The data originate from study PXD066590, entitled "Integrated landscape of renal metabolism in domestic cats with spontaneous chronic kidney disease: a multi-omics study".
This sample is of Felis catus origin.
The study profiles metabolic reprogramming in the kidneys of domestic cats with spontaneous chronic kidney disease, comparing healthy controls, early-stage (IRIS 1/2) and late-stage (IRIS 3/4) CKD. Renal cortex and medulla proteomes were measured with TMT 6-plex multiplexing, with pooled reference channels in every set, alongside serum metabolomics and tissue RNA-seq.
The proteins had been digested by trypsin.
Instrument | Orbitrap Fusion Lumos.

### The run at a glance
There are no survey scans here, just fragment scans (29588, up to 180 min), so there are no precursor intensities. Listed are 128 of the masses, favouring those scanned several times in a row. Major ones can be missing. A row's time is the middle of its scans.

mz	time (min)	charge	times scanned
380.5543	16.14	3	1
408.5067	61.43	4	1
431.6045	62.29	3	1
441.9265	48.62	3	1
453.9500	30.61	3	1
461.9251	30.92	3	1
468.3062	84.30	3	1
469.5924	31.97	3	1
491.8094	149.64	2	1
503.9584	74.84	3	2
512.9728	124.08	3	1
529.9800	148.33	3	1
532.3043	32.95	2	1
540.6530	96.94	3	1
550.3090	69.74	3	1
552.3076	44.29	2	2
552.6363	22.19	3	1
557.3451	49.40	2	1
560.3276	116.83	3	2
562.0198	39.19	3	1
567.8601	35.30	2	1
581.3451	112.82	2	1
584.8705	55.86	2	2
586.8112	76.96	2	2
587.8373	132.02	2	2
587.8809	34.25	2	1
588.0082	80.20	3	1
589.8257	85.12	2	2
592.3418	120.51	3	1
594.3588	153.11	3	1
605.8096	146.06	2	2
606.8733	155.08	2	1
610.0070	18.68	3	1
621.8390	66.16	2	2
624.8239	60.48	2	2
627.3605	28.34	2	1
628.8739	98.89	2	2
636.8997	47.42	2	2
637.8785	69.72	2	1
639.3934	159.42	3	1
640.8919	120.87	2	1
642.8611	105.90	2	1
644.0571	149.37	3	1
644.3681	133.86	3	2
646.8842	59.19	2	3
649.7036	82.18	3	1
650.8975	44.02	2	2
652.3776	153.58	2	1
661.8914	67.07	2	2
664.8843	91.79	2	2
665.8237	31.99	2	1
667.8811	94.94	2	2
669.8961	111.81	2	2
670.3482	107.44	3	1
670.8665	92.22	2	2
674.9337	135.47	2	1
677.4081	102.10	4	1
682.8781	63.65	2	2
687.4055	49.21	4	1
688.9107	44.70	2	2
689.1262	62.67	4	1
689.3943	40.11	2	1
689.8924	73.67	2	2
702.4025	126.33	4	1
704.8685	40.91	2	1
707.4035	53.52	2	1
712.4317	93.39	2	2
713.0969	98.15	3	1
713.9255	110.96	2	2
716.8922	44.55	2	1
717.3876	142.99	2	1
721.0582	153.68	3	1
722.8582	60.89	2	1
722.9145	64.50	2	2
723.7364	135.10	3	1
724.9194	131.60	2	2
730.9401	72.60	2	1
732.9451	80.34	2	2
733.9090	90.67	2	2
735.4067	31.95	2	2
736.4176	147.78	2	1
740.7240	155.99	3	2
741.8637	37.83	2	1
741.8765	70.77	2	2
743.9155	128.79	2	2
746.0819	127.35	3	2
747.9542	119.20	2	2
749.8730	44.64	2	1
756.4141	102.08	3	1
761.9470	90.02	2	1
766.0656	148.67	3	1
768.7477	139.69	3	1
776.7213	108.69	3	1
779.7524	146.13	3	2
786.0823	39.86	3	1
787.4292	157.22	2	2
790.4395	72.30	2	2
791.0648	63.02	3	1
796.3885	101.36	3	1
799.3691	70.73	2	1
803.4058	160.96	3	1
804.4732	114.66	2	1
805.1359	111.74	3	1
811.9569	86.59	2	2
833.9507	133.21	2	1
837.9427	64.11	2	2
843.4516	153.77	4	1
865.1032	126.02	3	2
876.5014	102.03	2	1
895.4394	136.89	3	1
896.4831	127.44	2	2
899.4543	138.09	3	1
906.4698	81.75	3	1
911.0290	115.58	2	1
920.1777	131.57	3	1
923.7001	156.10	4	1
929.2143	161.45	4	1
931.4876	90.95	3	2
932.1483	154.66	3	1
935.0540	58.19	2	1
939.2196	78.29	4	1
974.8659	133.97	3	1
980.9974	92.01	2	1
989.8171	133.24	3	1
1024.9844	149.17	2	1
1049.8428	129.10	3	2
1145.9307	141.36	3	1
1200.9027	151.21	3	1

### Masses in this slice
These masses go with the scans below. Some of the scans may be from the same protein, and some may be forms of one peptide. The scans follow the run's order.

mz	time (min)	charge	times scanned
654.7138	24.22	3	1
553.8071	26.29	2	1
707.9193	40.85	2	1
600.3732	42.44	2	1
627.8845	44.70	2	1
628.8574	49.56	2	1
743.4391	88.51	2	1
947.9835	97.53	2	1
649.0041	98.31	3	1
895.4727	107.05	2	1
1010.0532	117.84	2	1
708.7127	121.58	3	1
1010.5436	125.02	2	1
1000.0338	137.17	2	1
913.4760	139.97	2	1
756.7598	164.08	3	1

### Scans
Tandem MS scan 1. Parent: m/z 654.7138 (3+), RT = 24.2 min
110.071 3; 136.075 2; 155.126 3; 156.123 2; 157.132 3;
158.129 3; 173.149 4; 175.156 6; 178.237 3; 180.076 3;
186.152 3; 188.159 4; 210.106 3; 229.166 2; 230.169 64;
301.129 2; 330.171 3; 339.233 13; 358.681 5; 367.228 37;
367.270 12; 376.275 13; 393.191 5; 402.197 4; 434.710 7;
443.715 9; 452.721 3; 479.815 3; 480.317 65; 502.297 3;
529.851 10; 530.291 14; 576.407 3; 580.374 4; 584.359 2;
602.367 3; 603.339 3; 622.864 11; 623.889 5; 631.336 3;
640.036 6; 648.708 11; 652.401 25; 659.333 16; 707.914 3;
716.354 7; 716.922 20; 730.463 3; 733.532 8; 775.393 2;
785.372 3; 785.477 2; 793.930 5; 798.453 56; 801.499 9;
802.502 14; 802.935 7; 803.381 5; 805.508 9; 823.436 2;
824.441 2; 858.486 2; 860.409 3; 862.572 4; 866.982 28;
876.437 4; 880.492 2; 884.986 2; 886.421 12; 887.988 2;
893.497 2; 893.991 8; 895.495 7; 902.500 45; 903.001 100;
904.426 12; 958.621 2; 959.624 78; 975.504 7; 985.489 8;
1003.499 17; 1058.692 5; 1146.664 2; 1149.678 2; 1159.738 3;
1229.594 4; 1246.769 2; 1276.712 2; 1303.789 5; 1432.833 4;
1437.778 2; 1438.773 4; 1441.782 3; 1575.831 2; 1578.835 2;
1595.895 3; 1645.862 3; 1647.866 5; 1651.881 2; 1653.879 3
Peptide call: (tmt)-HYEGSTVPEK(tmt)K(tmt)
Probability: 99%
Close rivals: none
Assignments: y1 +K(tmt) = 376.275, y2 +K(tmt) = 733.532, y2++ = 367.270, y3 +E = 862.572, y4 +P = 959.624, y4++ = 480.317, y5 +V = 1058.692, y5++ = 529.851, y6 +T = 1159.738, y6++ = 580.374, y7 +S = 1246.769, y7++ = 623.889, y8 +G = 1303.789, y8++ = 652.401, y9 +E = 1432.833, y9++ = 716.922, y10 +Y = 1595.895, y10++ = 798.453, b1 +(tmt)-H = 367.228, b2 +Y = 530.291, b3 +E = 659.333, b3++ = 330.171, b4 +G = 716.354, b4++ = 358.681, b5 +S = 803.381, b5++ = 402.197, b6 +T = 904.426, b6++ = 452.721, b7 +V = 1003.499, b9 +PE = 1229.594, b10++ +K(tmt) = 793.930, y9-H2O++ = 707.914, b5-H2O = 785.372, b5-H2O++ = 393.191, b6-H2O = 886.421, b6-H2O++ = 443.715, b7-H2O = 985.489, a1 = 339.233, a2 = 502.297, a3 = 631.336, a5 = 775.393, a6 = 876.437, a7 = 975.504, parent-H2O+++ = 648.708, internal PEK(tmt) = 584.359, imm. H = 110.071, imm. Y = 136.075, cleaved tag = 230.169

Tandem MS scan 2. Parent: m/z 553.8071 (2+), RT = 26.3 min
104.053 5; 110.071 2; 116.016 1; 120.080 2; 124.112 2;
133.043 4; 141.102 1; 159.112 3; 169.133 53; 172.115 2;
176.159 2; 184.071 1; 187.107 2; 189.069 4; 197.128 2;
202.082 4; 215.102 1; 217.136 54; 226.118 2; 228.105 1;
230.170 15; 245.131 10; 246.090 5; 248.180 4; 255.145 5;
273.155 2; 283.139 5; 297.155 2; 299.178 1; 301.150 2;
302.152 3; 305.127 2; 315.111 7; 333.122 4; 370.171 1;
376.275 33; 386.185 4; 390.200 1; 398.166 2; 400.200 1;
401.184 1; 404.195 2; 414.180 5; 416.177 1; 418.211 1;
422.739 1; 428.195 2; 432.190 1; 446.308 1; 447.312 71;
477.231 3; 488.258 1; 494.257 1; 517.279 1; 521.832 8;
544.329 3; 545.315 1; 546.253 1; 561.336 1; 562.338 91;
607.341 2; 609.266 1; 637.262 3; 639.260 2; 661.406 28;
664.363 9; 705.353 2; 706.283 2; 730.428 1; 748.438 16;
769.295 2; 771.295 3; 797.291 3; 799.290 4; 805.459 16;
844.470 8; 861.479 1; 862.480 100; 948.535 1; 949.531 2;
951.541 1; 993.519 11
Peptide call: IMGGSVDAK(tmt)
Probability: 99%
Close rivals: none
Assignments: y1 +K(tmt) = 376.275, y2 +A = 447.312, y3 +D = 562.338, y4 +V = 661.406, y5 +S = 748.438, y6 +G = 805.459, y7 +G = 862.480, y8 +M = 993.519, b2 +IM = 245.131, b3 +G = 302.152, y3-H2O = 544.329, y3-NH3 = 545.315, y5-H2O = 730.428, y7-H2O = 844.470, y7-H2O++ = 422.739, y8-H2O++ = 488.258, b5-H2O = 428.195, a2 = 217.136, internal SV-CO = 159.112, internal GGS-H2O = 184.071, internal SV = 187.107, internal MG = 189.069, internal GGS = 202.082, internal VD = 215.102, internal MGG = 246.090, internal GGSV = 301.150, internal MGGS = 333.122, imm. M = 104.053, cleaved tag = 230.170

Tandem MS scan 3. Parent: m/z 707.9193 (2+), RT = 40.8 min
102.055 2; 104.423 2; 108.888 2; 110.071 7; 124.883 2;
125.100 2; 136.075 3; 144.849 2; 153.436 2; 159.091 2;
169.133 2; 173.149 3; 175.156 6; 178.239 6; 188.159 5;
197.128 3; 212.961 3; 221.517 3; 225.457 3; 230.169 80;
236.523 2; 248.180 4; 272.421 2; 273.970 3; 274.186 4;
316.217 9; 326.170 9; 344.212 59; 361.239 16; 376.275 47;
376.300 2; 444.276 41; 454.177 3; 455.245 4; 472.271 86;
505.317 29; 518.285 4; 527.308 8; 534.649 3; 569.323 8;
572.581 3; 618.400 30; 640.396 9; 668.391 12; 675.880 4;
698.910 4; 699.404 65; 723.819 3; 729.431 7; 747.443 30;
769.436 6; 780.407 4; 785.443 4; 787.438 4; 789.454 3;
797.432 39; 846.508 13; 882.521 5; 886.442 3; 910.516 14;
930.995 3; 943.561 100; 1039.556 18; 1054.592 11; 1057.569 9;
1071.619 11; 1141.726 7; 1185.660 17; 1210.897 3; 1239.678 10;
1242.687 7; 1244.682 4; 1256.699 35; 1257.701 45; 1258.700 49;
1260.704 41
Peptide call: (tmt)-NQPVEIEK(tmt)
Probability: 99%
Close rivals: none
Assignments: y1 +K(tmt) = 376.275, y2 +E = 505.317, y3 +I = 618.400, y4 +E = 747.443, y5 +V = 846.508, y6 +P = 943.561, y7 +Q = 1071.619, b1 +(tmt)-N = 344.212, b2 +Q = 472.271, b3 +P = 569.323, b4 +V = 668.391, b5 +E = 797.432, b6 +I = 910.516, b7 +E = 1039.556, y4-H2O = 729.431, y7-NH3 = 1054.592, y7-H2O++ = 527.308, b2-NH3 = 455.245, b5-NH3 = 780.407, a1 = 316.217, a2 = 444.276, a4 = 640.396, a5 = 769.436, a6 = 882.521, parent-H2O++ = 698.910, parent-NH3++ = 699.404, internal PV-CO = 169.133, internal PV = 197.128, internal PVE = 326.170, imm. E = 102.055, cleaved tag = 230.169

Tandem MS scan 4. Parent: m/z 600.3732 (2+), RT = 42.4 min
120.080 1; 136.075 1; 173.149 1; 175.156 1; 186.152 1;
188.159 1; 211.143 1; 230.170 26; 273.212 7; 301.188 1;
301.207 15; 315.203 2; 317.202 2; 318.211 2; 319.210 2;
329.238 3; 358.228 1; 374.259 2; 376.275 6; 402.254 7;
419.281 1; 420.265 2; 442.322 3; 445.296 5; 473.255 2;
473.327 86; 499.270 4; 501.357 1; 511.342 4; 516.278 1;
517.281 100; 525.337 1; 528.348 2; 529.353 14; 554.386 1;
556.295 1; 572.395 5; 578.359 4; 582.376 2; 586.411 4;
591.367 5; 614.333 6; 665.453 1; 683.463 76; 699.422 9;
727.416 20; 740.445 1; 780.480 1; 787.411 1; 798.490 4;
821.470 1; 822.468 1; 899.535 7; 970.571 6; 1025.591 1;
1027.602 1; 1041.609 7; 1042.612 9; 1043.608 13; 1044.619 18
Peptide call: (tmt)-ATDPLPK(tmt)
Probability: 99%
Close rivals: none
Assignments: y1 +K(tmt) = 376.275, y2 +P = 473.327, y3 +L = 586.411, y4 +P = 683.463, y5 +D = 798.490, y6 +T = 899.535, b1 +(tmt)-A = 301.207, b2 +T = 402.254, b3 +D = 517.281, b4 +P = 614.333, b5 +L = 727.416, y4-H2O = 665.453, y5-H2O = 780.480, b3-H2O = 499.270, a1 = 273.212, a2 = 374.259, a5 = 699.422, parent-H2O++ = 591.367, internal PL = 211.143, cleaved tag = 230.170

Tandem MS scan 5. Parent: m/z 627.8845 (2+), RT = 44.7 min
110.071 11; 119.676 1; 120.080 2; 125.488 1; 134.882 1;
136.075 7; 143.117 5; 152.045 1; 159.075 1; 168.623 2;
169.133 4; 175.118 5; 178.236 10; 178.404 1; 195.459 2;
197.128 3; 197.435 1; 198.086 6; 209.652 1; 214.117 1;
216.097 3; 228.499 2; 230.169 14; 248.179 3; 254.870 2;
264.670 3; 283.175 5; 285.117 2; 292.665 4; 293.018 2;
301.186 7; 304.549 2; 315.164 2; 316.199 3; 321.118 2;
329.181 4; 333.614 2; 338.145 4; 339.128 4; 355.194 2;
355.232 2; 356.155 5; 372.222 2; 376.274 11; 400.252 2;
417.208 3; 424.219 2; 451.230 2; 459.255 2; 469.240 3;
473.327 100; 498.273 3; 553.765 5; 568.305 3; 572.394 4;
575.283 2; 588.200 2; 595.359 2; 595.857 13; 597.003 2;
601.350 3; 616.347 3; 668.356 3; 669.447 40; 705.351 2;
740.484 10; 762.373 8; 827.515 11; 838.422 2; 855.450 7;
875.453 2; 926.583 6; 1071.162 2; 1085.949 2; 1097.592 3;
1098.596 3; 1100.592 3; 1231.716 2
Peptide call: GTGIVSAPVPK(tmt)
Probability: 99%
Close rivals: none
Assignments: y1 +K(tmt) = 376.274, y2 +P = 473.327, y3 +V = 572.394, y4 +P = 669.447, y5 +A = 740.484, y6 +S = 827.515, y7 +V = 926.583, b2 +GT = 159.075, b3 +G = 216.097, b4 +I = 329.181, b3-H2O = 198.086, b7-H2O = 568.305, a4 = 301.186, internal PV-CO = 169.133, internal PV = 197.128, internal VSAP = 355.194, cleaved tag = 230.169

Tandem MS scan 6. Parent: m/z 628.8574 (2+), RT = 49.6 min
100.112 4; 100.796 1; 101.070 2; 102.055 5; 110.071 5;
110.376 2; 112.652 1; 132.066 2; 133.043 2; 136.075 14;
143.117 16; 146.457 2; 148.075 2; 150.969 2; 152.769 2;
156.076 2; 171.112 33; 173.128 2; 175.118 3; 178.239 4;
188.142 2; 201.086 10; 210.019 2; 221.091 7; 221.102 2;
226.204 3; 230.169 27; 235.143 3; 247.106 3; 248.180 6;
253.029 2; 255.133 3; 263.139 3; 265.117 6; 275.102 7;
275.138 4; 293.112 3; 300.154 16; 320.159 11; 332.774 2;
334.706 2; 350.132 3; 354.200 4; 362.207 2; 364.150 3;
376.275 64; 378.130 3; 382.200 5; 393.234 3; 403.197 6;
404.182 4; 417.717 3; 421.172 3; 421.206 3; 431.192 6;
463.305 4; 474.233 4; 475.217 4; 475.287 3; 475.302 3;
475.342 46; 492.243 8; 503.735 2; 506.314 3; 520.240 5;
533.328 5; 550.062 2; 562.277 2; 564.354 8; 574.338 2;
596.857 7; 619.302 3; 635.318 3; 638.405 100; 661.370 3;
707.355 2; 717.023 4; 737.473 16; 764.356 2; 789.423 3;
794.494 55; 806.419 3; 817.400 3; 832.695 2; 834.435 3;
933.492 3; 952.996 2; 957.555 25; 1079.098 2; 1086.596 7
Peptide call: VAEYGVYVK(tmt)
Probability: 99%
Close rivals: none
Assignments: y1 +K(tmt) = 376.275, y2 +V = 475.342, y3 +Y = 638.405, y4 +V = 737.473, y5 +G = 794.494, y6 +Y = 957.555, y7 +E = 1086.596, b2 +VA = 171.112, b3 +E = 300.154, b5 +YG = 520.240, b6 +V = 619.302, b7-H2O = 764.356, a2 = 143.117, a5 = 492.243, internal AE = 201.086, internal YG = 221.091, internal VY-CO = 235.143, internal VY = 263.139, internal EY-CO = 265.117, internal EY-H2O = 275.102, internal EY = 293.112, internal YGV = 320.159, internal EYG = 350.132, internal VYV = 362.207, internal AEY = 364.150, internal AEYG = 421.172, imm. E = 102.055, imm. Y = 136.075, cleaved tag = 230.169

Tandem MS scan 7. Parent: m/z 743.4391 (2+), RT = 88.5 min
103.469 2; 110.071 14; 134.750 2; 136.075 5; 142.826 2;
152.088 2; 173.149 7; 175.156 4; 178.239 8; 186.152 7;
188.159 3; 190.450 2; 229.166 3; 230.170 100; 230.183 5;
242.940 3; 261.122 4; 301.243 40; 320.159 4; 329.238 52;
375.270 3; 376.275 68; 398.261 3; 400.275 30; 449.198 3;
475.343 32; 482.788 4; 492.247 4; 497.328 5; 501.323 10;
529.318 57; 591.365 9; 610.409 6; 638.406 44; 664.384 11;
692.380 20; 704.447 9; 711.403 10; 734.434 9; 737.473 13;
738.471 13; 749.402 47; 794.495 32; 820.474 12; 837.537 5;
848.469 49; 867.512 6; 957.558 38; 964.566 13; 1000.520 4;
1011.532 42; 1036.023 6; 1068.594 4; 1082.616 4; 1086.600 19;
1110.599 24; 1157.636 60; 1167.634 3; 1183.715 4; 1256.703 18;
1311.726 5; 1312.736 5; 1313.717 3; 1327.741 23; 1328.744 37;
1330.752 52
Relative to scan 6, the neutral mass is about 229.16 Da heavier. The peaks in common include that scan's y1, y2, y3, y4, y5, y6 and y7. Moved by the same mass: that scan's b2 to 400.275, b3 to 529.318, b5 to 749.402, b6 to 848.469.
Peptide call: (tmt)-VAEYGVYVK(tmt)
Probability: 99%
Close rivals: none
Assignments: y1 +K(tmt) = 376.275, y2 +V = 475.343, y3 +Y = 638.406, y4 +V = 737.473, y5 +G = 794.495, y6 +Y = 957.558, y7 +E = 1086.600, y8 +A = 1157.636, b1 +(tmt)-V = 329.238, b2 +A = 400.275, b3 +E = 529.318, b4 +Y = 692.380, b5 +G = 749.402, b6 +V = 848.469, b7 +Y = 1011.532, b8 +V = 1110.599, y7-H2O = 1068.594, a1 = 301.243, a3 = 501.323, a4 = 664.384, a6 = 820.474, parent-H2O++ = 734.434, internal YGV = 320.159, imm. Y = 136.075, cleaved tag = 230.170

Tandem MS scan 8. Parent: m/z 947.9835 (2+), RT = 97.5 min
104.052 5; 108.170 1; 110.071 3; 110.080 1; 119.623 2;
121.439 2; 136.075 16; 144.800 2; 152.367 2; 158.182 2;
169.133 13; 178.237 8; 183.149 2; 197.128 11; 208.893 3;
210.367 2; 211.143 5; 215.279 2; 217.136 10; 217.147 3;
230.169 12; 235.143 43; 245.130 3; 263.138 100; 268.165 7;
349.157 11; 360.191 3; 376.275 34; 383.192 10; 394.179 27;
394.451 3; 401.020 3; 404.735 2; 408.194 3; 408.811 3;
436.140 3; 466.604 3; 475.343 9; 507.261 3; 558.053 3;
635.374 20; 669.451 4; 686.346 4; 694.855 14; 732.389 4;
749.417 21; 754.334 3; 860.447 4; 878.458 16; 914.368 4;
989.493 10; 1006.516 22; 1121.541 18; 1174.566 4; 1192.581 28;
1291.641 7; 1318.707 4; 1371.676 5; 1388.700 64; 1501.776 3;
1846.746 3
Peptide call: YVMLPVADQENC(cam)VK(tmt)
Probability: 99%
Close rivals: none
Assignments: y1 +K(tmt) = 376.275, y2 +V = 475.343, y3 +C(cam) = 635.374, y4 +N = 749.417, y5 +E = 878.458, y6 +Q = 1006.516, y7 +D = 1121.541, y8 +A = 1192.581, y9 +V = 1291.641, y10 +P = 1388.700, y10++ = 694.855, y11 +L = 1501.776, b2 +YV = 263.138, b3 +M = 394.179, b4 +L = 507.261, y4-NH3 = 732.389, y5-H2O = 860.447, y6-NH3 = 989.493, y8-H2O = 1174.566, y10-NH3 = 1371.676, y10-NH3++ = 686.346, b2-H2O = 245.130, a2 = 235.143, internal PV-CO = 169.133, internal LP-CO = 183.149, internal PV = 197.128, internal LP = 211.143, internal PVA = 268.165, internal PVAD = 383.192, imm. M = 104.052, imm. Y = 136.075, cleaved tag = 230.169

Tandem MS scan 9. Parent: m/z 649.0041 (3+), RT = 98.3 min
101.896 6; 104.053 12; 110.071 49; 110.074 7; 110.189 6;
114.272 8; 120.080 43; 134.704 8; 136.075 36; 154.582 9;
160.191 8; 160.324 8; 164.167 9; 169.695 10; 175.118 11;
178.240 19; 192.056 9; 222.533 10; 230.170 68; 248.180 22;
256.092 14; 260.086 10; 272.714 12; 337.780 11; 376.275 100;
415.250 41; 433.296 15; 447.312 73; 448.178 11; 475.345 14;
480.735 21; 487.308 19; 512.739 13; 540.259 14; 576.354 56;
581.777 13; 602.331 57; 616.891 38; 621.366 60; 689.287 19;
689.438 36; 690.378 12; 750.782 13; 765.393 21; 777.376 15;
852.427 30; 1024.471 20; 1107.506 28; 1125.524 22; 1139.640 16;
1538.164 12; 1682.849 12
Peptide call: (tmt)-SAVDYSDGTMLEAK(tmt)
Probability: 99%
Close rivals: none
Assignments: y1 +K(tmt) = 376.275, y2 +A = 447.312, y3 +E = 576.354, y4 +L = 689.438, b3 +(tmt)-SAV = 487.308, b4 +D = 602.331, b5 +Y = 765.393, b6 +S = 852.427, b8 +DG = 1024.471, b9 +T = 1125.524, b9-H2O = 1107.506, internal SDG = 260.086, imm. M = 104.053, imm. Y = 136.075, cleaved tag = 230.170

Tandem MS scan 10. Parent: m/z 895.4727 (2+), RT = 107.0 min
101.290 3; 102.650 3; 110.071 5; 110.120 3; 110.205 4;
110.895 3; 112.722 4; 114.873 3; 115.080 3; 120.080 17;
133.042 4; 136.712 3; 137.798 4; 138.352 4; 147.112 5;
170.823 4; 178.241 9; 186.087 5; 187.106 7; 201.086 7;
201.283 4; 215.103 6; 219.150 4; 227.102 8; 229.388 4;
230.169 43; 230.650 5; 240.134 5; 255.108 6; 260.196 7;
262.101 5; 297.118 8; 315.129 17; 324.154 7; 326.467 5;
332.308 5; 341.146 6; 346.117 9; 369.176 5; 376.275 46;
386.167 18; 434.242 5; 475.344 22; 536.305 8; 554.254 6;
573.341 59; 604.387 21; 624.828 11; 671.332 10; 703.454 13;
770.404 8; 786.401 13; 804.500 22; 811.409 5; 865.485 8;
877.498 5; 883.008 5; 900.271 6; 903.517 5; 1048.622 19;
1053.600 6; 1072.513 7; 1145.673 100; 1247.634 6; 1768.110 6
Peptide call: AENAC(cam)VPPFTVEVK(tmt)
Probability: 99%
Close rivals: none
Assignments: y1 +K(tmt) = 376.275, y2 +V = 475.344, y3 +E = 604.387, y4 +V = 703.454, y5 +T = 804.500, y7 +PF = 1048.622, y8 +P = 1145.673, y8++ = 573.341, b2 +AE = 201.086, b3 +N = 315.129, b4 +A = 386.167, b3-H2O = 297.118, internal NA = 186.087, internal NAC(cam) = 346.117, imm. F = 120.080, imm. C(cam) = 133.042, cleaved tag = 230.169

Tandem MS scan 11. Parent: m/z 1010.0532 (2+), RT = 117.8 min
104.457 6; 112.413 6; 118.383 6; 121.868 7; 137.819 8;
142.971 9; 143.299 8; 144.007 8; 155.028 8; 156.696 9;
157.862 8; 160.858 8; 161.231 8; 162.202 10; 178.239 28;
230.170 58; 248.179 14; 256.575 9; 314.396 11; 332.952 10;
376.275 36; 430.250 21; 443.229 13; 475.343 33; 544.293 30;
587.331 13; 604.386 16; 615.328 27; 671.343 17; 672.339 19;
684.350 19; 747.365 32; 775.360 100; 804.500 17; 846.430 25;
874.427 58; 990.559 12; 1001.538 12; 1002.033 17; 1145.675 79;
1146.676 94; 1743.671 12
Against scan 10, this peptide measures about 229.16 Da heavier. Recurring here: scan 10's y1, y2, y3, y5 and y8. Moved by the same mass: scan 10's b2 to 430.250, b3 to 544.293, b4 to 615.328.
Peptide call: (tmt)-AENAC(cam)VPPFTVEVK(tmt)
Probability: 99%
Close rivals: none
Assignments: y1 +K(tmt) = 376.275, y2 +V = 475.343, y3 +E = 604.386, y5 +TV = 804.500, y8 +PPF = 1145.675, b2 +(tmt)-AE = 430.250, b3 +N = 544.293, b4 +A = 615.328, b5 +C(cam) = 775.360, b6 +V = 874.427, a4 = 587.331, a5 = 747.365, a6 = 846.430, parent-NH3++ = 1001.538, internal PPFT = 443.229, internal PPFTVE = 671.343, cleaved tag = 230.170, parent-NH3++ isotope = 1002.033, y8 isotope = 1146.676

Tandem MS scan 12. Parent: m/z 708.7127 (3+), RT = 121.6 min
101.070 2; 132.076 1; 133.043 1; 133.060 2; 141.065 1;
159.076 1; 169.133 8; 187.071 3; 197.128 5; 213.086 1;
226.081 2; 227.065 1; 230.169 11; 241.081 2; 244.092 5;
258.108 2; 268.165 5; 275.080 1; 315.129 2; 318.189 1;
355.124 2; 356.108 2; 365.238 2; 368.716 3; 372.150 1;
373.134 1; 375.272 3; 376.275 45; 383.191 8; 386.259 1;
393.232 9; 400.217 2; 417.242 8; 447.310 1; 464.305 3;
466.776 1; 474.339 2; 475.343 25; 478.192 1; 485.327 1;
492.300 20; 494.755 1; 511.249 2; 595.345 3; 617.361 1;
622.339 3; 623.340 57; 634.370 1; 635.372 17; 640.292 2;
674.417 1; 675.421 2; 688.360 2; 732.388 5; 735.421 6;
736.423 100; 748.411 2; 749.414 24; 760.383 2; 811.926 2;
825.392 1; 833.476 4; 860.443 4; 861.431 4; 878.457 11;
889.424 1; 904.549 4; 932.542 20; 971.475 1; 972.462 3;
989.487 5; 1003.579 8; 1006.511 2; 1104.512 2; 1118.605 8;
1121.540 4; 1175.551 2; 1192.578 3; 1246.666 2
Compared with scan 8, the neutral mass is about 229.16 Da heavier. The peaks in common include that scan's y1, y2, y3, y4, y5, y6, y7 and y8. Shifted by that mass: that scan's b2 to 492.300, b3 to 623.340, b4 to 736.423.
Peptide call: (tmt)-YVMLPVADQENC(cam)VK(tmt)
Probability: 99%
Close rivals: none
Assignments: y1 +K(tmt) = 376.275, y2 +V = 475.343, y3 +C(cam) = 635.372, y3++ = 318.189, y4 +N = 749.414, y5 +E = 878.457, y6 +Q = 1006.511, y7 +D = 1121.540, y8 +A = 1192.578, b1 +(tmt)-Y = 393.232, b2 +V = 492.300, b3 +M = 623.340, b4 +L = 736.423, b5 +P = 833.476, b6 +V = 932.542, b7 +A = 1003.579, b8 +D = 1118.605, b9 +Q = 1246.666, y3-H2O = 617.361, y4-NH3 = 732.388, y5-H2O = 860.443, y5-NH3 = 861.431, y6-NH3 = 989.487, y6-H2O++ = 494.755, y7-NH3 = 1104.512, y8-NH3 = 1175.551, a1 = 365.238, a2 = 464.305, a3 = 595.345, a6 = 904.549, internal AD-CO = 159.076, internal PV-CO = 169.133, internal AD = 187.071, internal PV = 197.128, internal DQ = 244.092, internal QE = 258.108, internal PVA = 268.165, internal NC(cam) = 275.080, internal ADQ = 315.129, internal DQE-H2O = 355.124, internal QEN = 372.150, internal DQE = 373.134, internal PVAD = 383.191, internal PVADQ = 511.249, internal PVADQE = 640.292, imm. Q = 101.070, imm. C(cam) = 133.043, cleaved tag = 230.169

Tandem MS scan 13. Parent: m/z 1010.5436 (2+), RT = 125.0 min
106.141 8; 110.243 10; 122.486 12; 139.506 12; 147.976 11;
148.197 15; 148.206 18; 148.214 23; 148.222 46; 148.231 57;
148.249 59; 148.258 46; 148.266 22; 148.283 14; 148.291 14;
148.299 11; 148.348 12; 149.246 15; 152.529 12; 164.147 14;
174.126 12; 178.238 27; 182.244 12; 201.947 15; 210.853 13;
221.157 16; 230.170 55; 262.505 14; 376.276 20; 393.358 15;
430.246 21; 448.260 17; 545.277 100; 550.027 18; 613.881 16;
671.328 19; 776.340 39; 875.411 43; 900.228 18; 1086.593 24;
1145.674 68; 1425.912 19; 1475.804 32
Peptide call: (tmt)-AEN(deam)AC(cam)VPPFTVEVK(tmt)
Probability: 50%
Close rivals: none
Assignments: y1 +K(tmt) = 376.276, y8 = 1145.674, y11 +AC(cam)V = 1475.804, b2 +(tmt)-AE = 430.246, b3 +N(deam) = 545.277, b5 +AC(cam) = 776.340, b6 +V = 875.411, cleaved tag = 230.170

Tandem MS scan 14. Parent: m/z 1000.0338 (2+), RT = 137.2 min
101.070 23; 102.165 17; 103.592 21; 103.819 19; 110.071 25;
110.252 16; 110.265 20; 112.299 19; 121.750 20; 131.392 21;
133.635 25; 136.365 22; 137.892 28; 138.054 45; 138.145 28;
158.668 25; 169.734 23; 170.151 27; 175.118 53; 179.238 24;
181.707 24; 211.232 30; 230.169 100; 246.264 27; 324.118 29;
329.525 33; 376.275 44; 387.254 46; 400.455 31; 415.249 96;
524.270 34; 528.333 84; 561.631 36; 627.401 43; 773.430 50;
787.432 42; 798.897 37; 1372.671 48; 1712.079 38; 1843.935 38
Peptide call: (tmt)-GQLVC(cam)GPVGEGLLWER
Probability: 90%
Close rivals: none
Assignments: y1 +R = 175.118, y6 = 773.430, y12 = 1372.671, b2 +(tmt)-GQ = 415.249, b3 +L = 528.333, b4 +V = 627.401, b5 +C(cam) = 787.432, a2 = 387.254, imm. Q = 101.070, cleaved tag = 230.169

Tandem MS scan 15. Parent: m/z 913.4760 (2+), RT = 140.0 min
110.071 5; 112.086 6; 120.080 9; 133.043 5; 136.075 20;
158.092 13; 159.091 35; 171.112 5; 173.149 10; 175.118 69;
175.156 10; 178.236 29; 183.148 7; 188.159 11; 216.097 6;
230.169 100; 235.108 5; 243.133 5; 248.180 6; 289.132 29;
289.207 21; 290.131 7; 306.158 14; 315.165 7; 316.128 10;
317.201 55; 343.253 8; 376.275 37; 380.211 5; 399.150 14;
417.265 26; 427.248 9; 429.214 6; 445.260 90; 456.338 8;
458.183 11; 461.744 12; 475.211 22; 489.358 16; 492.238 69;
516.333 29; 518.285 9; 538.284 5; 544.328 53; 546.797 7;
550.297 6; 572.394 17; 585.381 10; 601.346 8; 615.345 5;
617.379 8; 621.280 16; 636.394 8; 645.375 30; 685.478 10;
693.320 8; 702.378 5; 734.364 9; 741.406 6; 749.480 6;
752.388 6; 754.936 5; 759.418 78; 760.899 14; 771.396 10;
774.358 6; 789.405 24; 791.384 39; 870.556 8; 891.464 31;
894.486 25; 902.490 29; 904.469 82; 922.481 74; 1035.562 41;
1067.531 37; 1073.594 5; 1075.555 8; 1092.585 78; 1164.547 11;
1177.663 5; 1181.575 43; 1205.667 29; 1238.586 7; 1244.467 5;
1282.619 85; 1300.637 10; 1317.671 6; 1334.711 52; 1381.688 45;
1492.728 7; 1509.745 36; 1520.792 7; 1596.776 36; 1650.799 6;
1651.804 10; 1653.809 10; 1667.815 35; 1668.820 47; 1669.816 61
Peptide call: (tmt)-SQVTNYLGIEWMR
Probability: 99%
Close rivals: none
Assignments: y1 +R = 175.118, y2 +M = 306.158, y3 +W = 492.238, y4 +E = 621.280, y5 +I = 734.364, y6 +G = 791.384, y7 +L = 904.469, y8 +Y = 1067.531, y9 +N = 1181.575, y10 +T = 1282.619, y11 +V = 1381.688, y12 +Q = 1509.745, b1 +(tmt)-S = 317.201, b2 +Q = 445.260, b3 +V = 544.328, b4 +T = 645.375, b5 +N = 759.418, b6 +Y = 922.481, b7 +L = 1035.562, b8 +G = 1092.585, b9 +I = 1205.667, b10 +E = 1334.711, b11 +W = 1520.792, y1-NH3 = 158.092, y2-NH3 = 289.132, y3-NH3 = 475.211, y6-NH3 = 774.358, y9-NH3 = 1164.547, y12-NH3 = 1492.728, b2-H2O = 427.248, b5-H2O = 741.406, b8-NH3 = 1075.555, a1 = 289.207, a2 = 417.265, a3 = 516.333, a4 = 617.379, a6 = 894.486, internal LG = 171.112, internal TN = 216.097, internal IE = 243.133, internal VTN = 315.165, internal EW = 316.128, internal IEW = 429.214, imm. R-NH3 = 112.086, imm. Y = 136.075, imm. W = 159.091, cleaved tag = 230.169

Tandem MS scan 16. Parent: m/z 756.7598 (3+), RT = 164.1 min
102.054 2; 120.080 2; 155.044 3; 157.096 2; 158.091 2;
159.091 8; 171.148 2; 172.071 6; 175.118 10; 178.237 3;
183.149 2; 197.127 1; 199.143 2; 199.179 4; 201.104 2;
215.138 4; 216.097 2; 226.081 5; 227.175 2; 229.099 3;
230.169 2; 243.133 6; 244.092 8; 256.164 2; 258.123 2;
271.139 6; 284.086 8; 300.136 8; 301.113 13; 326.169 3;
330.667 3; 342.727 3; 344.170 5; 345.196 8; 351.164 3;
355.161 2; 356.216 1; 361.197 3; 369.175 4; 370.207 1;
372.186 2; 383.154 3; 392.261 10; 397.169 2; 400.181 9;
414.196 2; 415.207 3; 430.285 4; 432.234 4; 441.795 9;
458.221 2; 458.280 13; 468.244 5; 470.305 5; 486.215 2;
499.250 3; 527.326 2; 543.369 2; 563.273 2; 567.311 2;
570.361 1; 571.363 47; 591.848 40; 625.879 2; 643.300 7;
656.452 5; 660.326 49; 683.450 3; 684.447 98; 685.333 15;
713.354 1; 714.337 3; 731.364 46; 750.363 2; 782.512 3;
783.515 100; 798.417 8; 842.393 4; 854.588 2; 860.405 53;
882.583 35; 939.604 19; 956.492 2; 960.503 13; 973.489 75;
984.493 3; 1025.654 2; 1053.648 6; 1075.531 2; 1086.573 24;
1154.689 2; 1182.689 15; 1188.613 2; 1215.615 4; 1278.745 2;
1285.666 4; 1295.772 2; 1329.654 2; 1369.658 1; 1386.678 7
Peptide call: (tmt)-DILIVVGNEIIEAPMAWR
Probability: 99%
Close rivals: none
Assignments: y1 +R = 175.118, y2 +W = 361.197, y3 +A = 432.234, y4 +M = 563.273, y5 +P = 660.326, y5++ = 330.667, y6 +A = 731.364, y7 +E = 860.405, y8 +I = 973.489, y9 +I = 1086.573, y10 +E = 1215.615, y11 +N = 1329.654, y12 +G = 1386.678, b1 +(tmt)-D = 345.196, b2 +I = 458.280, b3 +L = 571.363, b4 +I = 684.447, b5 +V = 783.515, b6 +V = 882.583, b7 +G = 939.604, b8 +N = 1053.648, b9 +E = 1182.689, b10 +I = 1295.772, y1-NH3 = 158.091, y2-NH3 = 344.170, y3-NH3 = 415.207, y5-NH3 = 643.300, y6-NH3 = 714.337, y7-H2O = 842.393, y12-NH3 = 1369.658, y12-NH3++ = 685.333, b10-NH3 = 1278.745, a2 = 430.285, a3 = 543.369, a4 = 656.452, a6 = 854.588, a8 = 1025.654, a9 = 1154.689, internal VG = 157.096, internal VV-CO = 171.148, internal GN = 172.071, internal VV = 199.143, internal IL-CO = 199.179, internal PM-CO = 201.104, internal EI-CO = 215.138, internal NE-CO = 216.097, internal NE-H2O = 226.081, internal IL = 227.175, internal PM = 229.099, internal EI = 243.133, internal NE = 244.092, internal VVG = 256.164, internal AW = 258.123, internal VGN = 271.139, internal APM = 300.136, internal GNE = 301.113, internal EII = 356.216, internal VVGN = 370.207, internal VGNE = 400.181, internal GNEI = 414.196, internal PMAW = 486.215, imm. E = 102.054, imm. W = 159.091, cleaved tag = 230.169

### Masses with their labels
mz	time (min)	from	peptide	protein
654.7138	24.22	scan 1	(tmt)-HYEGSTVPEK(tmt)K(tmt)	Haptoglobin (E3UTY9)
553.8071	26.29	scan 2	IMGGSVDAK(tmt)	Haptoglobin (E3UTY9)
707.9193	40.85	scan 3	(tmt)-NQPVEIEK(tmt)	Haptoglobin (E3UTY9)
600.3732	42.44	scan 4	(tmt)-ATDPLPK(tmt)	GATM
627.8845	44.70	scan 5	GTGIVSAPVPK(tmt)	RPS2
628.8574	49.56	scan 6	VAEYGVYVK(tmt)	Haptoglobin (E3UTY9)
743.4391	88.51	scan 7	(tmt)-VAEYGVYVK(tmt)	Haptoglobin (E3UTY9)
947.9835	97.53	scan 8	YVMLPVADQENC(cam)VK(tmt)	Haptoglobin (E3UTY9)
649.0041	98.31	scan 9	(tmt)-SAVDYSDGTMLEAK(tmt)	CARS2
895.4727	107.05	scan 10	AENAC(cam)VPPFTVEVK(tmt)	GATM
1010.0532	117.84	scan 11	(tmt)-AENAC(cam)VPPFTVEVK(tmt)	GATM
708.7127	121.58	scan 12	(tmt)-YVMLPVADQENC(cam)VK(tmt)	Haptoglobin (E3UTY9)
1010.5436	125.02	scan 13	(tmt)-AEN(deam)AC(cam)VPPFTVEVK(tmt) (only a guess)	GATM, if the peptide is right
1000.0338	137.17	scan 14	(tmt)-GQLVC(cam)GPVGEGLLWER	CARS2
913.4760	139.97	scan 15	(tmt)-SQVTNYLGIEWMR	GATM
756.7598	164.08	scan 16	(tmt)-DILIVVGNEIIEAPMAWR	GATM

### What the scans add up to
- Scans 1, 2, 3, 6, 7, 8 and 12: 5 peptides of Haptoglobin (E3UTY9). These scans cover residues 103-111, 169-176, 239-263 and 324-332 of its 347 residues.
- Scans 4, 10, 11, 15 and 16: 4 peptides of Glycine amidinotransferase (GATM, A0ABI8A4C5). These scans cover residues 88-94, 115-128, 202-219 and 302-314 of its 455 residues. Scan 13 may belong here too.
- Scans 9 and 14: 2 peptides of cysteine--tRNA ligase (CARS2, A0ABI7WHH2). These scans cover residues 577-590 and 609-624 of its 786 residues.